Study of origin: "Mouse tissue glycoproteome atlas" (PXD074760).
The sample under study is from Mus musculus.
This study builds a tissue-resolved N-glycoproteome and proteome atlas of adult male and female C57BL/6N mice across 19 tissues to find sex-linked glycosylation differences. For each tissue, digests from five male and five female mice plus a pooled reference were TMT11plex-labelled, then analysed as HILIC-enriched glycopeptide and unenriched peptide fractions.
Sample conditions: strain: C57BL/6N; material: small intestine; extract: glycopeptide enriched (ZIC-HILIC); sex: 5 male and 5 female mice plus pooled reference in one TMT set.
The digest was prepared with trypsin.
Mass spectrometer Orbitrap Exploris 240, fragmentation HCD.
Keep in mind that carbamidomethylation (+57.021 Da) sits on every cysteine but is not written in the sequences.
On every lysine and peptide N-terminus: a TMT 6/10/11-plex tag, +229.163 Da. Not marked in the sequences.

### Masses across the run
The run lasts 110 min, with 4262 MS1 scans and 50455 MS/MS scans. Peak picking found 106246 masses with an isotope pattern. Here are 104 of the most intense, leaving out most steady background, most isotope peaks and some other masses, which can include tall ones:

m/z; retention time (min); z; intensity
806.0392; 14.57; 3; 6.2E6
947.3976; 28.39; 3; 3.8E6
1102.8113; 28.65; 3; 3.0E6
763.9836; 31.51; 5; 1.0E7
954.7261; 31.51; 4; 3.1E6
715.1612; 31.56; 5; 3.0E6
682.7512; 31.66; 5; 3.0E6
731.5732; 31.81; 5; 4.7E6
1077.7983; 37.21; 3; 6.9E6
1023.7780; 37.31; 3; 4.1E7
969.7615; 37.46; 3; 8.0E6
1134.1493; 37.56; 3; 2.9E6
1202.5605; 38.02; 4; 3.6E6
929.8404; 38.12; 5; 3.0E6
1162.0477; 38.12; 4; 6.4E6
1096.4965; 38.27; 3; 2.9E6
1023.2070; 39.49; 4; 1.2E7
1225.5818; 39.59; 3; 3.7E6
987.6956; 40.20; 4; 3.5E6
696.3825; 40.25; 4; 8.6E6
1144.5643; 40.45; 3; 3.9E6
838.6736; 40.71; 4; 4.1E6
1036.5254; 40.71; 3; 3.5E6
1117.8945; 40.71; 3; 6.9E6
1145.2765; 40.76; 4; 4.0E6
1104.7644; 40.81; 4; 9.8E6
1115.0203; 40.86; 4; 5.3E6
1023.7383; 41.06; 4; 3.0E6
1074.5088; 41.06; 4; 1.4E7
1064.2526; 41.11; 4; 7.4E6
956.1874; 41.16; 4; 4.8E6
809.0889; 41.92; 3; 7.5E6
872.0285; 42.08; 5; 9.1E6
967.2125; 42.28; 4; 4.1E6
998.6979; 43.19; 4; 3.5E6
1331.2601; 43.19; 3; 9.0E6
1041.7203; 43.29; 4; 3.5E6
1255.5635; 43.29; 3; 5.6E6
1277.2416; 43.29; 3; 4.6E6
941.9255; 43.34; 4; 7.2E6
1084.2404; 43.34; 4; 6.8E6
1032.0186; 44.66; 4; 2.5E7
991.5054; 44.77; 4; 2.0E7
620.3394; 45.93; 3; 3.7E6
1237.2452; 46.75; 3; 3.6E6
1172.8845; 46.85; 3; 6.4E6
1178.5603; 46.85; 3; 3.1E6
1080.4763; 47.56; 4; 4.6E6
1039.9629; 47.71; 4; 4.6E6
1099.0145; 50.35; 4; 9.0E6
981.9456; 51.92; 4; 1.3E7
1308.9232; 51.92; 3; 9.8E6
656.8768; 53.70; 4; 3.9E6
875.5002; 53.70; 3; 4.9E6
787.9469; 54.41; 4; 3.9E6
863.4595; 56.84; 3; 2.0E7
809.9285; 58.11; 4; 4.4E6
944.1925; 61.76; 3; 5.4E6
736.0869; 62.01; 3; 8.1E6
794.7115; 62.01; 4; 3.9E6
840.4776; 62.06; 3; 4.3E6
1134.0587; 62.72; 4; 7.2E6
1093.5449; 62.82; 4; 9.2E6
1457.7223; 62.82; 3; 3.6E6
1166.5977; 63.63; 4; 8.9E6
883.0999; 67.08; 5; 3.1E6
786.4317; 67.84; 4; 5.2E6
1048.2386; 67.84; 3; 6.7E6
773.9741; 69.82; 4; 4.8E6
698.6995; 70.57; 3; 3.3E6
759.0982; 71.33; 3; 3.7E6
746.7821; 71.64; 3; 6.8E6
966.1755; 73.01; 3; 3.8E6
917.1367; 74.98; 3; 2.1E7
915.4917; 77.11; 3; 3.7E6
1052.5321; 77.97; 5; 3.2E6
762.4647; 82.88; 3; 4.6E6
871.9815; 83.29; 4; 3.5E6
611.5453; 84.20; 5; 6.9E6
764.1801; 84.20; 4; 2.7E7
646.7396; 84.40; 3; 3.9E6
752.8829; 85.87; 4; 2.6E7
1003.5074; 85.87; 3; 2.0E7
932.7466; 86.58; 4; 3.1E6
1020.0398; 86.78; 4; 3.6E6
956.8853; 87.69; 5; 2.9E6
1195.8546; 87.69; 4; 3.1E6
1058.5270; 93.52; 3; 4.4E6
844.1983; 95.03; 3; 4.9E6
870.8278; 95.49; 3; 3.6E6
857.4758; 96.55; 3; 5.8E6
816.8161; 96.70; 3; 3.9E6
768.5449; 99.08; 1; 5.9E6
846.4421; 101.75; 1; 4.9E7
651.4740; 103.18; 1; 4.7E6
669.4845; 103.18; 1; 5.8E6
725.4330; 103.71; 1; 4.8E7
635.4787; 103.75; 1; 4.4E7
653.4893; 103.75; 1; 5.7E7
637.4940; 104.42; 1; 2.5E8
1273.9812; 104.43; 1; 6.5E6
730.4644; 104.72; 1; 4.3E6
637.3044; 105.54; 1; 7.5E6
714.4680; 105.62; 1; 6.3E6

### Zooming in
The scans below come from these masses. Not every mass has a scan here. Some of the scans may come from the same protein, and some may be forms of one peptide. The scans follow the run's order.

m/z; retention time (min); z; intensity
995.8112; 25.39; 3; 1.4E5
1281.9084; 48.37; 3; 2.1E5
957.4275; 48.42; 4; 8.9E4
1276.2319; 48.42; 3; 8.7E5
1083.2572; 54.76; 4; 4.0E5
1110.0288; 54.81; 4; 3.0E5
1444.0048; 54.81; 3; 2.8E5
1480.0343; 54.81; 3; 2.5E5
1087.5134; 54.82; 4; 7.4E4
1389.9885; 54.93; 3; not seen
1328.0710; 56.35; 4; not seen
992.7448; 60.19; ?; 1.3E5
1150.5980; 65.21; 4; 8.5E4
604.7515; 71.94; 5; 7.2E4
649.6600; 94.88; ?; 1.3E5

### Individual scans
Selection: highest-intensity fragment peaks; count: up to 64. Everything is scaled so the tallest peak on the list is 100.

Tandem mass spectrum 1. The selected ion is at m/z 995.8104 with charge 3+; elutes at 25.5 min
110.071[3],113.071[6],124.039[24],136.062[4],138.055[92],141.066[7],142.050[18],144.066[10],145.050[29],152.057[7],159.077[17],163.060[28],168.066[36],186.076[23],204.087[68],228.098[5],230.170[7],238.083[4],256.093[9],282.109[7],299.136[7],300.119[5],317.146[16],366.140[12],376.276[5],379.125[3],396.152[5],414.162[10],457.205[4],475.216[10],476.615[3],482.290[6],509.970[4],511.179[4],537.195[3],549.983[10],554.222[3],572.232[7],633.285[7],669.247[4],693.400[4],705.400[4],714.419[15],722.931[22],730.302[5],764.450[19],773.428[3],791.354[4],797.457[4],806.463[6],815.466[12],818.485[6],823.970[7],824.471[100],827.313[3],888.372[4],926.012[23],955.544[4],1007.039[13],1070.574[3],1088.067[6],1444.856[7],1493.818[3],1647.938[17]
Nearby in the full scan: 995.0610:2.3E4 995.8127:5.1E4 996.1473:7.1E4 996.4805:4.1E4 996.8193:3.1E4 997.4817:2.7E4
Labelled peaks: 376.276 -> y1 +K; 705.400 -> b5; 818.485 -> b6 +L; 955.544 -> b7 +H; 138.055 -> HexNAc fragment; 144.066 -> HexNAc fragment; 168.066 -> HexNAc-2H2O; 186.076 -> HexNAc-H2O; 204.087 -> HexNAc; 366.140 -> HexHexNAc; 482.290 -> Y0^3; 549.983 -> Y1^3; 722.931 -> Y0^2; 824.471 -> Y1^2; 926.012 -> Y2^2; 1007.039 -> Y3^2; 1088.067 -> Y4^2; 1444.856 -> Y0; 1647.938 -> Y1; 110.071 -> immonium H; 230.170 -> intact tag
Rank 1: SVTTSLHNK plus an N-glycan near 1541 Da; its composition is open
Confidence: 90%
Protein: Sortilin-related receptor (Sorl1, O88307)

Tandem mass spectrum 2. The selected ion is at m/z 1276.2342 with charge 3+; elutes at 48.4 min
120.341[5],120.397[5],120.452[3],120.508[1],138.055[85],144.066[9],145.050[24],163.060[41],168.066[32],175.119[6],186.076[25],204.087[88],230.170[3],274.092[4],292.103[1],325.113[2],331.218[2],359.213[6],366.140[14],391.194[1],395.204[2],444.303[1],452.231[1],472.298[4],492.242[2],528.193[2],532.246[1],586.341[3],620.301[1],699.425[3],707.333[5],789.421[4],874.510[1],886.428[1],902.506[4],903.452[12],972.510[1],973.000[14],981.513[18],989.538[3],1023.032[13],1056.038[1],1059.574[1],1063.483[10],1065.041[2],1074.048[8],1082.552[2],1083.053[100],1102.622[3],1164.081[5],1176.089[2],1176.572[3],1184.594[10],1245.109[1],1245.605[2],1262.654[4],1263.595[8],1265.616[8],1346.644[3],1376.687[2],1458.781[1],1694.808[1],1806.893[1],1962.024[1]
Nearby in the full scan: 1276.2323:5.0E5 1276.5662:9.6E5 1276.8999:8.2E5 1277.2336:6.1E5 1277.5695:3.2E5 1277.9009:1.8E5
Labelled peaks: 175.119 -> y1 +R; 391.194 -> y3 +SE; 492.242 -> y4 +T; 620.301 -> y5 +Q; 707.333 -> y6 +S; 903.452 -> y8 +PV; 452.231 -> y8^2; 1063.483 -> y9 +C; 532.246 -> y9^2; 1176.572 -> y10 +I; 1263.595 -> y11 +S; 1376.687 -> y12 +I; 359.213 -> b1 +E; 472.298 -> b2 +L; 586.341 -> b3 +N; 699.425 -> b4 +I; 1059.574 -> b7 +SIC; 886.428 -> y8-NH3; 331.218 -> a1; 444.303 -> a2; 138.055 -> HexNAc fragment; 144.066 -> HexNAc fragment; 168.066 -> HexNAc-2H2O; 186.076 -> HexNAc-H2O; 204.087 -> HexNAc; 366.140 -> HexHexNAc; 528.193 -> Hex2HexNAc; 981.513 -> Y0^2; 1083.053 -> Y1^2; 1184.594 -> Y2^2; 1265.616 -> Y3^2; 1346.644 -> Y4^2; 1962.024 -> Y0; 230.170 -> intact tag
Rank 1: ELNISICPVSQTSER plus an N-glycan near 1865 Da; its composition is open
Confidence: 90%
Protein: Lysosomal alpha-mannosidase (Man2b1, O09159)

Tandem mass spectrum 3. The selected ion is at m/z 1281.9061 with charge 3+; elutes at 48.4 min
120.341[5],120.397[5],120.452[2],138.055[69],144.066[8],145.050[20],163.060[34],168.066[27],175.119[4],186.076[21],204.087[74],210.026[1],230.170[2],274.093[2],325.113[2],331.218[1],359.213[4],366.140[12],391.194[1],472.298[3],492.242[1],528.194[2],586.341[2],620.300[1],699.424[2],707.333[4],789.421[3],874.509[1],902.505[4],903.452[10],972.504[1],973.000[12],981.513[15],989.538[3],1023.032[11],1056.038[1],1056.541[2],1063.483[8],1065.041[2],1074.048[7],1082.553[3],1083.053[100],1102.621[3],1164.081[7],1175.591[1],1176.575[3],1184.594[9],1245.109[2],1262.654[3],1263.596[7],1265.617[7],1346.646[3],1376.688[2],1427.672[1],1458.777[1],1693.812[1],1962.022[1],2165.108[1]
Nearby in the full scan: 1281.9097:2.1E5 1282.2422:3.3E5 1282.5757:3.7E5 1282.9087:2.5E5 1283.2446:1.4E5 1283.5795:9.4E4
Labelled peaks: 175.119 -> y1 +R; 391.194 -> y3 +SE; 492.242 -> y4 +T; 620.300 -> y5 +Q; 707.333 -> y6 +S; 903.452 -> y8 +PV; 1063.483 -> y9 +C; 1176.575 -> y10 +I; 1263.596 -> y11 +S; 1376.688 -> y12 +I; 359.213 -> b1 +E; 472.298 -> b2 +L; 586.341 -> b3 +N; 699.424 -> b4 +I; 331.218 -> a1; 138.055 -> HexNAc fragment; 144.066 -> HexNAc fragment; 168.066 -> HexNAc-2H2O; 186.076 -> HexNAc-H2O; 204.087 -> HexNAc; 274.093 -> NeuAc-H2O; 366.140 -> HexHexNAc; 528.194 -> Hex2HexNAc; 981.513 -> Y0^2; 1083.053 -> Y1^2; 1184.594 -> Y2^2; 1265.617 -> Y3^2; 1346.646 -> Y4^2; 1427.672 -> Y5^2; 1962.022 -> Y0; 2165.108 -> Y1; 230.170 -> intact tag
Rank 1: ELNISICPVSQTSER carrying about 1882 Da of N-glycan of unsettled composition
Confidence: 90%
Protein: Lysosomal alpha-mannosidase (Man2b1, O09159)

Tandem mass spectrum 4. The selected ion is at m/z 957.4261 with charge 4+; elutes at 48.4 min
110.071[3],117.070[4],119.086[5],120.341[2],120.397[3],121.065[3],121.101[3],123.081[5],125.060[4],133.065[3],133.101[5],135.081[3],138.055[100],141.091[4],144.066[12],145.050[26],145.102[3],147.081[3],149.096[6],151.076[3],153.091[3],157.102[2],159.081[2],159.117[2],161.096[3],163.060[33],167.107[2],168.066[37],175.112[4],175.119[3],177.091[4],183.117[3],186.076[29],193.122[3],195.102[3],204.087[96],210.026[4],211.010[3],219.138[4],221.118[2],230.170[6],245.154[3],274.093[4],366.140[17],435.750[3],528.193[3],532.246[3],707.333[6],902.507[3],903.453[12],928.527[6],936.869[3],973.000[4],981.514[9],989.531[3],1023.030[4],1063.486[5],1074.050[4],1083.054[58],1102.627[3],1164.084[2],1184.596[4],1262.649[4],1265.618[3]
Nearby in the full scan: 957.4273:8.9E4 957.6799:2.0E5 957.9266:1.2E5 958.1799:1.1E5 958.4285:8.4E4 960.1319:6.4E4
Labelled peaks: 175.119 -> y1 +R; 707.333 -> y6; 903.453 -> y8 +PV; 1063.486 -> y9 +C; 532.246 -> y9^2; 138.055 -> HexNAc fragment; 144.066 -> HexNAc fragment; 168.066 -> HexNAc-2H2O; 186.076 -> HexNAc-H2O; 204.087 -> HexNAc; 366.140 -> HexHexNAc; 528.193 -> Hex2HexNAc; 981.514 -> Y0^2; 1083.054 -> Y1^2; 1184.596 -> Y2^2; 1265.618 -> Y3^2; 230.170 -> intact tag
Rank 1: ELNISICPVSQTSER with an N-glycan of about 1865 Da, composition not settled
Confidence: 90%
Protein: Lysosomal alpha-mannosidase (Man2b1, O09159)

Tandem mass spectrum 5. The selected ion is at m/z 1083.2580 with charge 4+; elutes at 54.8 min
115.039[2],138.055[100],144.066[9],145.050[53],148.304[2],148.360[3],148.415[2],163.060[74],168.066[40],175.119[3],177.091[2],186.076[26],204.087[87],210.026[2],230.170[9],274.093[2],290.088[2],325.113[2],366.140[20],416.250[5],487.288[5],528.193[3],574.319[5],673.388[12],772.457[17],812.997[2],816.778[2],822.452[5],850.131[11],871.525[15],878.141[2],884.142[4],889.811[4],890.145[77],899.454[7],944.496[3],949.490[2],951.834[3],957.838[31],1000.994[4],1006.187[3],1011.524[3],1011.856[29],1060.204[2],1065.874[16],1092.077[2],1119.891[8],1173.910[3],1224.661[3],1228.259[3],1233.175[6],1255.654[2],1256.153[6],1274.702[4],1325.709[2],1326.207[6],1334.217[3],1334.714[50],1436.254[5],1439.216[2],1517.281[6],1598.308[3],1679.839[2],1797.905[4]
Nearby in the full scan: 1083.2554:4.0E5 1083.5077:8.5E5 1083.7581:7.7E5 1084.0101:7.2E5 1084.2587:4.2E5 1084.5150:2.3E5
Labelled peaks: 175.119 -> y1 +R; 416.250 -> b1 +W; 487.288 -> b2 +A; 574.319 -> b3 +S; 673.388 -> b4 +V; 772.457 -> b5 +V; 871.525 -> b6 +V; 812.997 -> b11^2; 138.055 -> HexNAc fragment; 144.066 -> HexNAc fragment; 168.066 -> HexNAc-2H2O; 186.076 -> HexNAc-H2O; 204.087 -> HexNAc; 366.140 -> HexHexNAc; 528.193 -> Hex2HexNAc; 822.452 -> Y0^3; 890.145 -> Y1^3; 957.838 -> Y2^3; 1011.856 -> Y3^3; 1065.874 -> Y4^3; 1119.891 -> Y5^3; 1233.175 -> Y0^2; 1334.714 -> Y1^2; 1436.254 -> Y2^2; 1517.281 -> Y3^2; 1598.308 -> Y4^2; 230.170 -> intact tag
Rank 1: WASVVVPLGKEQNYTCR plus an N-glycan near 1865 Da; its composition is open
Confidence: 90%
Protein: H-2 class I histocompatibility antigen, D-B alpha chain (H2-D1, P01899) (or a close relative)

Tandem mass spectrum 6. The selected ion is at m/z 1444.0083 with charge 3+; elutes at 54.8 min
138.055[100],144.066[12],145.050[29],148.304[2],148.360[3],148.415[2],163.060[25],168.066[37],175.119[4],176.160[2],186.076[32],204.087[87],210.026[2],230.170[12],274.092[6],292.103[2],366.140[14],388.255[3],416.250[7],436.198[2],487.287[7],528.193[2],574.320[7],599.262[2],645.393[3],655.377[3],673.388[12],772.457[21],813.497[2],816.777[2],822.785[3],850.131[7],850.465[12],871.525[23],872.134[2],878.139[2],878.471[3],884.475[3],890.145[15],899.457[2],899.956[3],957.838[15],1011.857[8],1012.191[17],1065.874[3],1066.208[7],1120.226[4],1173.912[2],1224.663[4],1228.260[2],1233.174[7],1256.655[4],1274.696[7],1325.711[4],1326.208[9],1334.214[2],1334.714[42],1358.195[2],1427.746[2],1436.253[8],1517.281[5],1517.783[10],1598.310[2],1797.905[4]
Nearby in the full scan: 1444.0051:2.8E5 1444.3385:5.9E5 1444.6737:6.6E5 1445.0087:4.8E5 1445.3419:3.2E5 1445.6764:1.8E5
Labelled peaks: 175.119 -> y1 +R; 436.198 -> y3 +TC; 599.262 -> y4 +Y; 416.250 -> b1 +W; 487.287 -> b2 +A; 574.320 -> b3 +S; 673.388 -> b4 +V; 772.457 -> b5 +V; 871.525 -> b6 +V; 655.377 -> b4-H2O; 388.255 -> a1; 645.393 -> a4; 138.055 -> HexNAc fragment; 144.066 -> HexNAc fragment; 168.066 -> HexNAc-2H2O; 186.076 -> HexNAc-H2O; 204.087 -> HexNAc; 366.140 -> HexHexNAc; 528.193 -> Hex2HexNAc; 890.145 -> Y1^3; 957.838 -> Y2^3; 1011.857 -> Y3^3; 1065.874 -> Y4^3; 1233.174 -> Y0^2; 1334.714 -> Y1^2; 1436.253 -> Y2^2; 1517.281 -> Y3^2; 1598.310 -> Y4^2; 230.170 -> intact tag; 1012.191 -> Y3^3 13C; 1066.208 -> Y4^3 13C; 1517.783 -> Y3^2 13C
Rank 1: WASVVVPLGKEQNYTCR plus an N-glycan near 1865 Da; its composition is open
Confidence: 90%
Protein: H-2 class I histocompatibility antigen, D-B alpha chain (H2-D1, P01899) (or a close relative)

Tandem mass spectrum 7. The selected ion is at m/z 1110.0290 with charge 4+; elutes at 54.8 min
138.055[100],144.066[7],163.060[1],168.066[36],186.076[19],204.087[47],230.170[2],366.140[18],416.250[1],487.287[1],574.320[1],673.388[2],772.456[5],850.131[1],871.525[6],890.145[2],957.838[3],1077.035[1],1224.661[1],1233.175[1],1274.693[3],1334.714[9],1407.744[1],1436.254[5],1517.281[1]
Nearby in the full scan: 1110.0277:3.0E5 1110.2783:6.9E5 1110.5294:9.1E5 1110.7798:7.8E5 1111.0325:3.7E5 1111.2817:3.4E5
Labelled peaks: 416.250 -> b1 +W; 487.287 -> b2 +A; 574.320 -> b3 +S; 673.388 -> b4 +V; 772.456 -> b5 +V; 871.525 -> b6 +V; 138.055 -> HexNAc fragment; 144.066 -> HexNAc fragment; 168.066 -> HexNAc-2H2O; 186.076 -> HexNAc-H2O; 204.087 -> HexNAc; 366.140 -> HexHexNAc; 890.145 -> Y1^3; 957.838 -> Y2^3; 1233.175 -> Y0^2; 1334.714 -> Y1^2; 1407.744 -> Y1+Fuc^2; 1436.254 -> Y2^2; 1517.281 -> Y3^2; 230.170 -> intact tag
Rank 1: WASVVVPLGKEQNYTCR carrying about 1972 Da of N-glycan of unsettled composition
Confidence: 90%
Protein: H-2 class I histocompatibility antigen, D-B alpha chain (H2-D1, P01899) (or a close relative)

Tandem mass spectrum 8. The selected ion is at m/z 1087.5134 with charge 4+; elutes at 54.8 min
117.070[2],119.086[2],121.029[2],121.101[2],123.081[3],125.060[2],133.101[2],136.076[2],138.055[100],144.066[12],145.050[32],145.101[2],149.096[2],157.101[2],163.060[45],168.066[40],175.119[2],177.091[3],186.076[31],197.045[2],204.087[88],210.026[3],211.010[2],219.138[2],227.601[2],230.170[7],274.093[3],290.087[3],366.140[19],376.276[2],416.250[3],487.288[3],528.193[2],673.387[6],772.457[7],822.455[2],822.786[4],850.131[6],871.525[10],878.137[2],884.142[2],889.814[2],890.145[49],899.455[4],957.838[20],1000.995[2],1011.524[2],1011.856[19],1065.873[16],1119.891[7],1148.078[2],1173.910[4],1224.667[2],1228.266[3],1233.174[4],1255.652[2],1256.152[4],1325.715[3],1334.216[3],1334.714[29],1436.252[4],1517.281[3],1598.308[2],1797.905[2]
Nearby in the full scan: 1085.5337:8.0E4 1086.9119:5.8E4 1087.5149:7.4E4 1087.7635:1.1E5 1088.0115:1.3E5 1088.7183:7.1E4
Labelled peaks: 175.119 -> y1 +R; 416.250 -> b1 +W; 487.288 -> b2 +A; 673.387 -> b4 +SV; 772.457 -> b5 +V; 871.525 -> b6 +V; 138.055 -> HexNAc fragment; 144.066 -> HexNAc fragment; 168.066 -> HexNAc-2H2O; 186.076 -> HexNAc-H2O; 204.087 -> HexNAc; 274.093 -> NeuAc-H2O; 366.140 -> HexHexNAc; 528.193 -> Hex2HexNAc; 822.455 -> Y0^3; 890.145 -> Y1^3; 957.838 -> Y2^3; 1011.856 -> Y3^3; 1065.873 -> Y4^3; 1119.891 -> Y5^3; 1233.174 -> Y0^2; 1334.714 -> Y1^2; 1436.252 -> Y2^2; 1517.281 -> Y3^2; 1598.308 -> Y4^2; 136.076 -> immonium Y; 230.170 -> intact tag; 822.786 -> Y0^3 13C
Rank 1: WASVVVPLGKEQNYTCR with an N-glycan of about 1882 Da, composition not settled
Confidence: 90%
Protein: H-2 class I histocompatibility antigen, D-B alpha chain (H2-D1, P01899) (or a close relative)

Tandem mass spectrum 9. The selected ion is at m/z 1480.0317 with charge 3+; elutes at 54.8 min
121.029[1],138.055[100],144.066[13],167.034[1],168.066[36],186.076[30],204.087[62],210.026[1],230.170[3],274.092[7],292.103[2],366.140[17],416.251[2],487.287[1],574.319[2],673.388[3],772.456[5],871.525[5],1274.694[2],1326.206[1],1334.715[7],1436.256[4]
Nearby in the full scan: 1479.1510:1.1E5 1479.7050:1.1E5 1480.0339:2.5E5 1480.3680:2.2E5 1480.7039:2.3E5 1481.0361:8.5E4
Labelled peaks: 416.251 -> b1 +W; 487.287 -> b2 +A; 574.319 -> b3 +S; 673.388 -> b4 +V; 772.456 -> b5 +V; 871.525 -> b6 +V; 138.055 -> HexNAc fragment; 144.066 -> HexNAc fragment; 168.066 -> HexNAc-2H2O; 186.076 -> HexNAc-H2O; 204.087 -> HexNAc; 366.140 -> HexHexNAc; 1334.715 -> Y1^2; 1436.256 -> Y2^2; 230.170 -> intact tag
Rank 1: WASVVVPLGKEQNYTCR plus an N-glycan near 1972 Da; its composition is open, taking the precursor as the M+1 isotope peak
Confidence: 90%
Protein: H-2 class I histocompatibility antigen, D-B alpha chain (H2-D1, P01899) (or a close relative)

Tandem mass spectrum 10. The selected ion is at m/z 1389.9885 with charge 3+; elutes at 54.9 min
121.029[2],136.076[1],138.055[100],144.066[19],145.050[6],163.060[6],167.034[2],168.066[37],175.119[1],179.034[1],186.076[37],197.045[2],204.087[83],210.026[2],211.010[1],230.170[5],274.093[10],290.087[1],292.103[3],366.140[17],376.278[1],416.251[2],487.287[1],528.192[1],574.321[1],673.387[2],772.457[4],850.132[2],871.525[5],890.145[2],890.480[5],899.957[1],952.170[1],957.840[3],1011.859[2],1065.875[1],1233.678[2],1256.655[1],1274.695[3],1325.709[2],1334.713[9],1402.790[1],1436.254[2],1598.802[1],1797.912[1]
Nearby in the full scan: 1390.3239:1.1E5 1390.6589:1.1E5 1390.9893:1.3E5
Labelled peaks: 175.119 -> y1 +R; 416.251 -> b1 +W; 487.287 -> b2 +A; 574.321 -> b3 +S; 673.387 -> b4 +V; 772.457 -> b5 +V; 871.525 -> b6 +V; 138.055 -> HexNAc fragment; 144.066 -> HexNAc fragment; 168.066 -> HexNAc-2H2O; 186.076 -> HexNAc-H2O; 204.087 -> HexNAc; 366.140 -> HexHexNAc; 528.192 -> Hex2HexNAc; 890.145 -> Y1^3; 957.840 -> Y2^3; 1011.859 -> Y3^3; 1065.875 -> Y4^3; 1334.713 -> Y1^2; 1436.254 -> Y2^2; 136.076 -> immonium Y; 230.170 -> intact tag; 890.480 -> Y1^3 13C
Rank 1: WASVVVPLGKEQNYTCR, glycosylated (about 1703 Da of glycan, composition uncertain)
Confidence: 90%
Protein: H-2 class I histocompatibility antigen, D-B alpha chain (H2-D1, P01899) (or a close relative)

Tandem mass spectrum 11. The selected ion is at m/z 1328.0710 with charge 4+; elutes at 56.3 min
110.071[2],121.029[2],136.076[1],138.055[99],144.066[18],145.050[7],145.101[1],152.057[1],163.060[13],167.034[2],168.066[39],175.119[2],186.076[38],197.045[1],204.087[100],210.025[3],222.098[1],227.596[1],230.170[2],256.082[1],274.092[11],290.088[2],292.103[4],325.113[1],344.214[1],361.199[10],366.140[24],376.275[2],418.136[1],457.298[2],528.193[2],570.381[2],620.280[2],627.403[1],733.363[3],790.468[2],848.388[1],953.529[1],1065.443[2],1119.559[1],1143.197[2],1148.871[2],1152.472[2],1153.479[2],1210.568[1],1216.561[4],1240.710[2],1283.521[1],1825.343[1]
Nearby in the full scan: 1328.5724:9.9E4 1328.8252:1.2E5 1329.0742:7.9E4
Labelled peaks: 175.119 -> y1 +R; 361.199 -> y2 +W; 620.280 -> y5 +GSD; 733.363 -> y6 +L; 848.388 -> y7 +D; 1065.443 -> y9 +GC; 1152.472 -> y10 +S; 1283.521 -> y11 +M; 344.214 -> b1 +N; 457.298 -> b2 +L; 570.381 -> b3 +L; 627.403 -> b4 +G; 790.468 -> b5 +Y; 953.529 -> b6 +Y; 138.055 -> HexNAc fragment; 144.066 -> HexNAc fragment; 168.066 -> HexNAc-2H2O; 186.076 -> HexNAc-H2O; 204.087 -> HexNAc; 366.140 -> HexHexNAc; 528.193 -> Hex2HexNAc; 1148.871 -> Y0^3; 1216.561 -> Y1^3; 110.071 -> immonium H; 136.076 -> immonium Y; 230.170 -> intact tag; 1153.479 -> y10 13C
Rank 1: NLLGYYNQSAGGSHTLQQMSGCDLGSDWR plus an N-glycan near 1865 Da; its composition is open
Confidence: 90%
Protein: H-2 class I histocompatibility antigen, D-B alpha chain (H2-D1, P01899)

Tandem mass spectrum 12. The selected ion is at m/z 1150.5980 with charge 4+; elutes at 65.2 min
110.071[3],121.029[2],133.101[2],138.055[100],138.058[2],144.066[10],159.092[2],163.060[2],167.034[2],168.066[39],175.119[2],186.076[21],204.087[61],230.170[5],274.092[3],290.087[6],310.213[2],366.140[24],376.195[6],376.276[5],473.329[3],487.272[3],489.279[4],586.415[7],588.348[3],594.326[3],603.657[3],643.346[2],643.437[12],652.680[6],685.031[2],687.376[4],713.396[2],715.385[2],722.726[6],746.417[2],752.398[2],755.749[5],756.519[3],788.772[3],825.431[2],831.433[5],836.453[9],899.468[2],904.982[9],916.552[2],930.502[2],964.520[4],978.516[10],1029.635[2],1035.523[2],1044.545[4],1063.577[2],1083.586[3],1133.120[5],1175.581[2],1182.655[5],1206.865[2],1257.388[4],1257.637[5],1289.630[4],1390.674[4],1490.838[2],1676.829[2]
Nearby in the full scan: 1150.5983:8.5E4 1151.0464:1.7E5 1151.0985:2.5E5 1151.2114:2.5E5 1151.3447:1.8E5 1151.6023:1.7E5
Labelled peaks: 175.119 -> y1 +R; 376.195 -> y3 +SN; 489.279 -> y4 +I; 588.348 -> y5 +V; 831.433 -> y7 +NE; 930.502 -> y8 +V; 1044.545 -> y9 +N; 1175.581 -> y10 +M; 1289.630 -> y11 +N; 1390.674 -> y12 +T; 487.272 -> b3 +AAD; 715.385 -> b5 +EV; 836.453 -> b12^2; 904.982 -> b13^2 +H; 603.657 -> b13^3; 978.516 -> b14^2 +F; 652.680 -> b14^3; 685.031 -> b15^3 +P; 1083.586 -> b16^2 +L; 722.726 -> b16^3; 1133.120 -> b17^2 +V; 755.749 -> b17^3; 1182.655 -> b18^2 +V; 788.772 -> b18^3; 310.213 -> internal PLV; 110.071 -> immonium H; 159.092 -> immonium W; 230.170 -> intact tag
Rank 1: AADEVAEGKLNDHFPLVVWQTGSGTQTNMNVNEVISNR
Confidence: 99%
Protein: Fumarate hydratase, mitochondrial (Fh, P97807)

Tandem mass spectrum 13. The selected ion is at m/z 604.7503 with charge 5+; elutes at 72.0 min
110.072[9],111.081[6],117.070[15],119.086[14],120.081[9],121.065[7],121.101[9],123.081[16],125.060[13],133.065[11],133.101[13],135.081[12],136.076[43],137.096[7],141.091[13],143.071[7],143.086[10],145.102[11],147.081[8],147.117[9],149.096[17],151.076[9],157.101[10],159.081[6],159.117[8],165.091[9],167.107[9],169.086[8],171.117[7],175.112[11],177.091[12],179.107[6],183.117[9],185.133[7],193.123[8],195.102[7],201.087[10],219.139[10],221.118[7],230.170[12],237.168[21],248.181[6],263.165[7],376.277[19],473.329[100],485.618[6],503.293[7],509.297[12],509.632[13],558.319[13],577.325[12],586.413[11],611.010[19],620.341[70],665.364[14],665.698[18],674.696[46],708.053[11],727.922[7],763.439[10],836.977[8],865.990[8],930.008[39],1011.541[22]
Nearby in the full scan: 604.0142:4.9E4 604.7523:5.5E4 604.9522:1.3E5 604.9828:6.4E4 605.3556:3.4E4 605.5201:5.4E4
Labelled peaks: 376.277 -> y1 +K; 473.329 -> y2 +P; 237.168 -> y2^2; 586.413 -> y3 +L; 727.922 -> b9^2; 485.618 -> b9^3; 763.439 -> b10^2 +A; 509.297 -> b10^3; 836.977 -> b11^2 +F; 558.319 -> b11^3; 577.325 -> b12^3 +G; 930.008 -> b13^2 +E; 620.341 -> b13^3; 1011.541 -> b14^2 +Y; 674.696 -> b14^3; 201.087 -> internal AE; 110.072 -> immonium H; 120.081 -> immonium F; 136.076 -> immonium Y; 230.170 -> intact tag; 509.632 -> b10^3 13C
Rank 1: SDVTHKQLSAFGEYVAEILPK
Confidence: 90%
Protein: NADH dehydrogenase [ubiquinone] iron-sulfur protein 3, mitochondrial (Ndufs3, Q9DCT2)

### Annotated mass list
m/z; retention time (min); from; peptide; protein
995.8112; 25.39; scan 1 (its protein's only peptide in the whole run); SVTTSLHNK plus an N-glycan near 1541 Da; its composition is open; Sorl1 (rests on one peptide)
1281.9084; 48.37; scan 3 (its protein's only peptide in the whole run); ELNISICPVSQTSER, glycosylated (about 1882 Da of glycan, composition uncertain); Man2b1 (rests on one peptide)
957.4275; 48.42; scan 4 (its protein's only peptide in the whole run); ELNISICPVSQTSER carrying about 1865 Da of N-glycan of unsettled composition; Man2b1 (rests on one peptide)
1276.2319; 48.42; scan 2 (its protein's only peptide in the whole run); ELNISICPVSQTSER, glycosylated (about 1865 Da of glycan, composition uncertain); Man2b1 (rests on one peptide)
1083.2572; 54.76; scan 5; WASVVVPLGKEQNYTCR, glycosylated (about 1865 Da of glycan, composition uncertain); H2-D1 (or a close relative)
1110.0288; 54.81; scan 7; WASVVVPLGKEQNYTCR with an N-glycan of about 1972 Da, composition not settled; H2-D1 (or a close relative)
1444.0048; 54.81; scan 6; WASVVVPLGKEQNYTCR with an N-glycan of about 1865 Da, composition not settled; H2-D1 (or a close relative)
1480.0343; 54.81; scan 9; WASVVVPLGKEQNYTCR plus an N-glycan near 1972 Da; its composition is open, taking the precursor as the M+1 isotope peak; H2-D1 (or a close relative)
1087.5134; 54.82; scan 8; WASVVVPLGKEQNYTCR plus an N-glycan near 1882 Da; its composition is open; H2-D1 (or a close relative)
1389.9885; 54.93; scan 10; WASVVVPLGKEQNYTCR, glycosylated (about 1703 Da of glycan, composition uncertain); H2-D1 (or a close relative)
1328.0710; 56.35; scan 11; NLLGYYNQSAGGSHTLQQMSGCDLGSDWR with an N-glycan of about 1865 Da, composition not settled; H2-D1
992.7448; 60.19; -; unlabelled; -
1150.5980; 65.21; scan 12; AADEVAEGKLNDHFPLVVWQTGSGTQTNMNVNEVISNR; Fh
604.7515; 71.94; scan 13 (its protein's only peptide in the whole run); SDVTHKQLSAFGEYVAEILPK; Ndufs3 (rests on one peptide)
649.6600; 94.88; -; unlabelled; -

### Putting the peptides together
- Scans 5, 6, 7, 8, 9, 10 and 11: 2 peptides of H-2 class I histocompatibility antigen, D-B alpha chain (H2-D1, P01899). These scans cover residues 104-132 and 268-284 of its 362 residues. 1 of the peptides could also come from a close relative.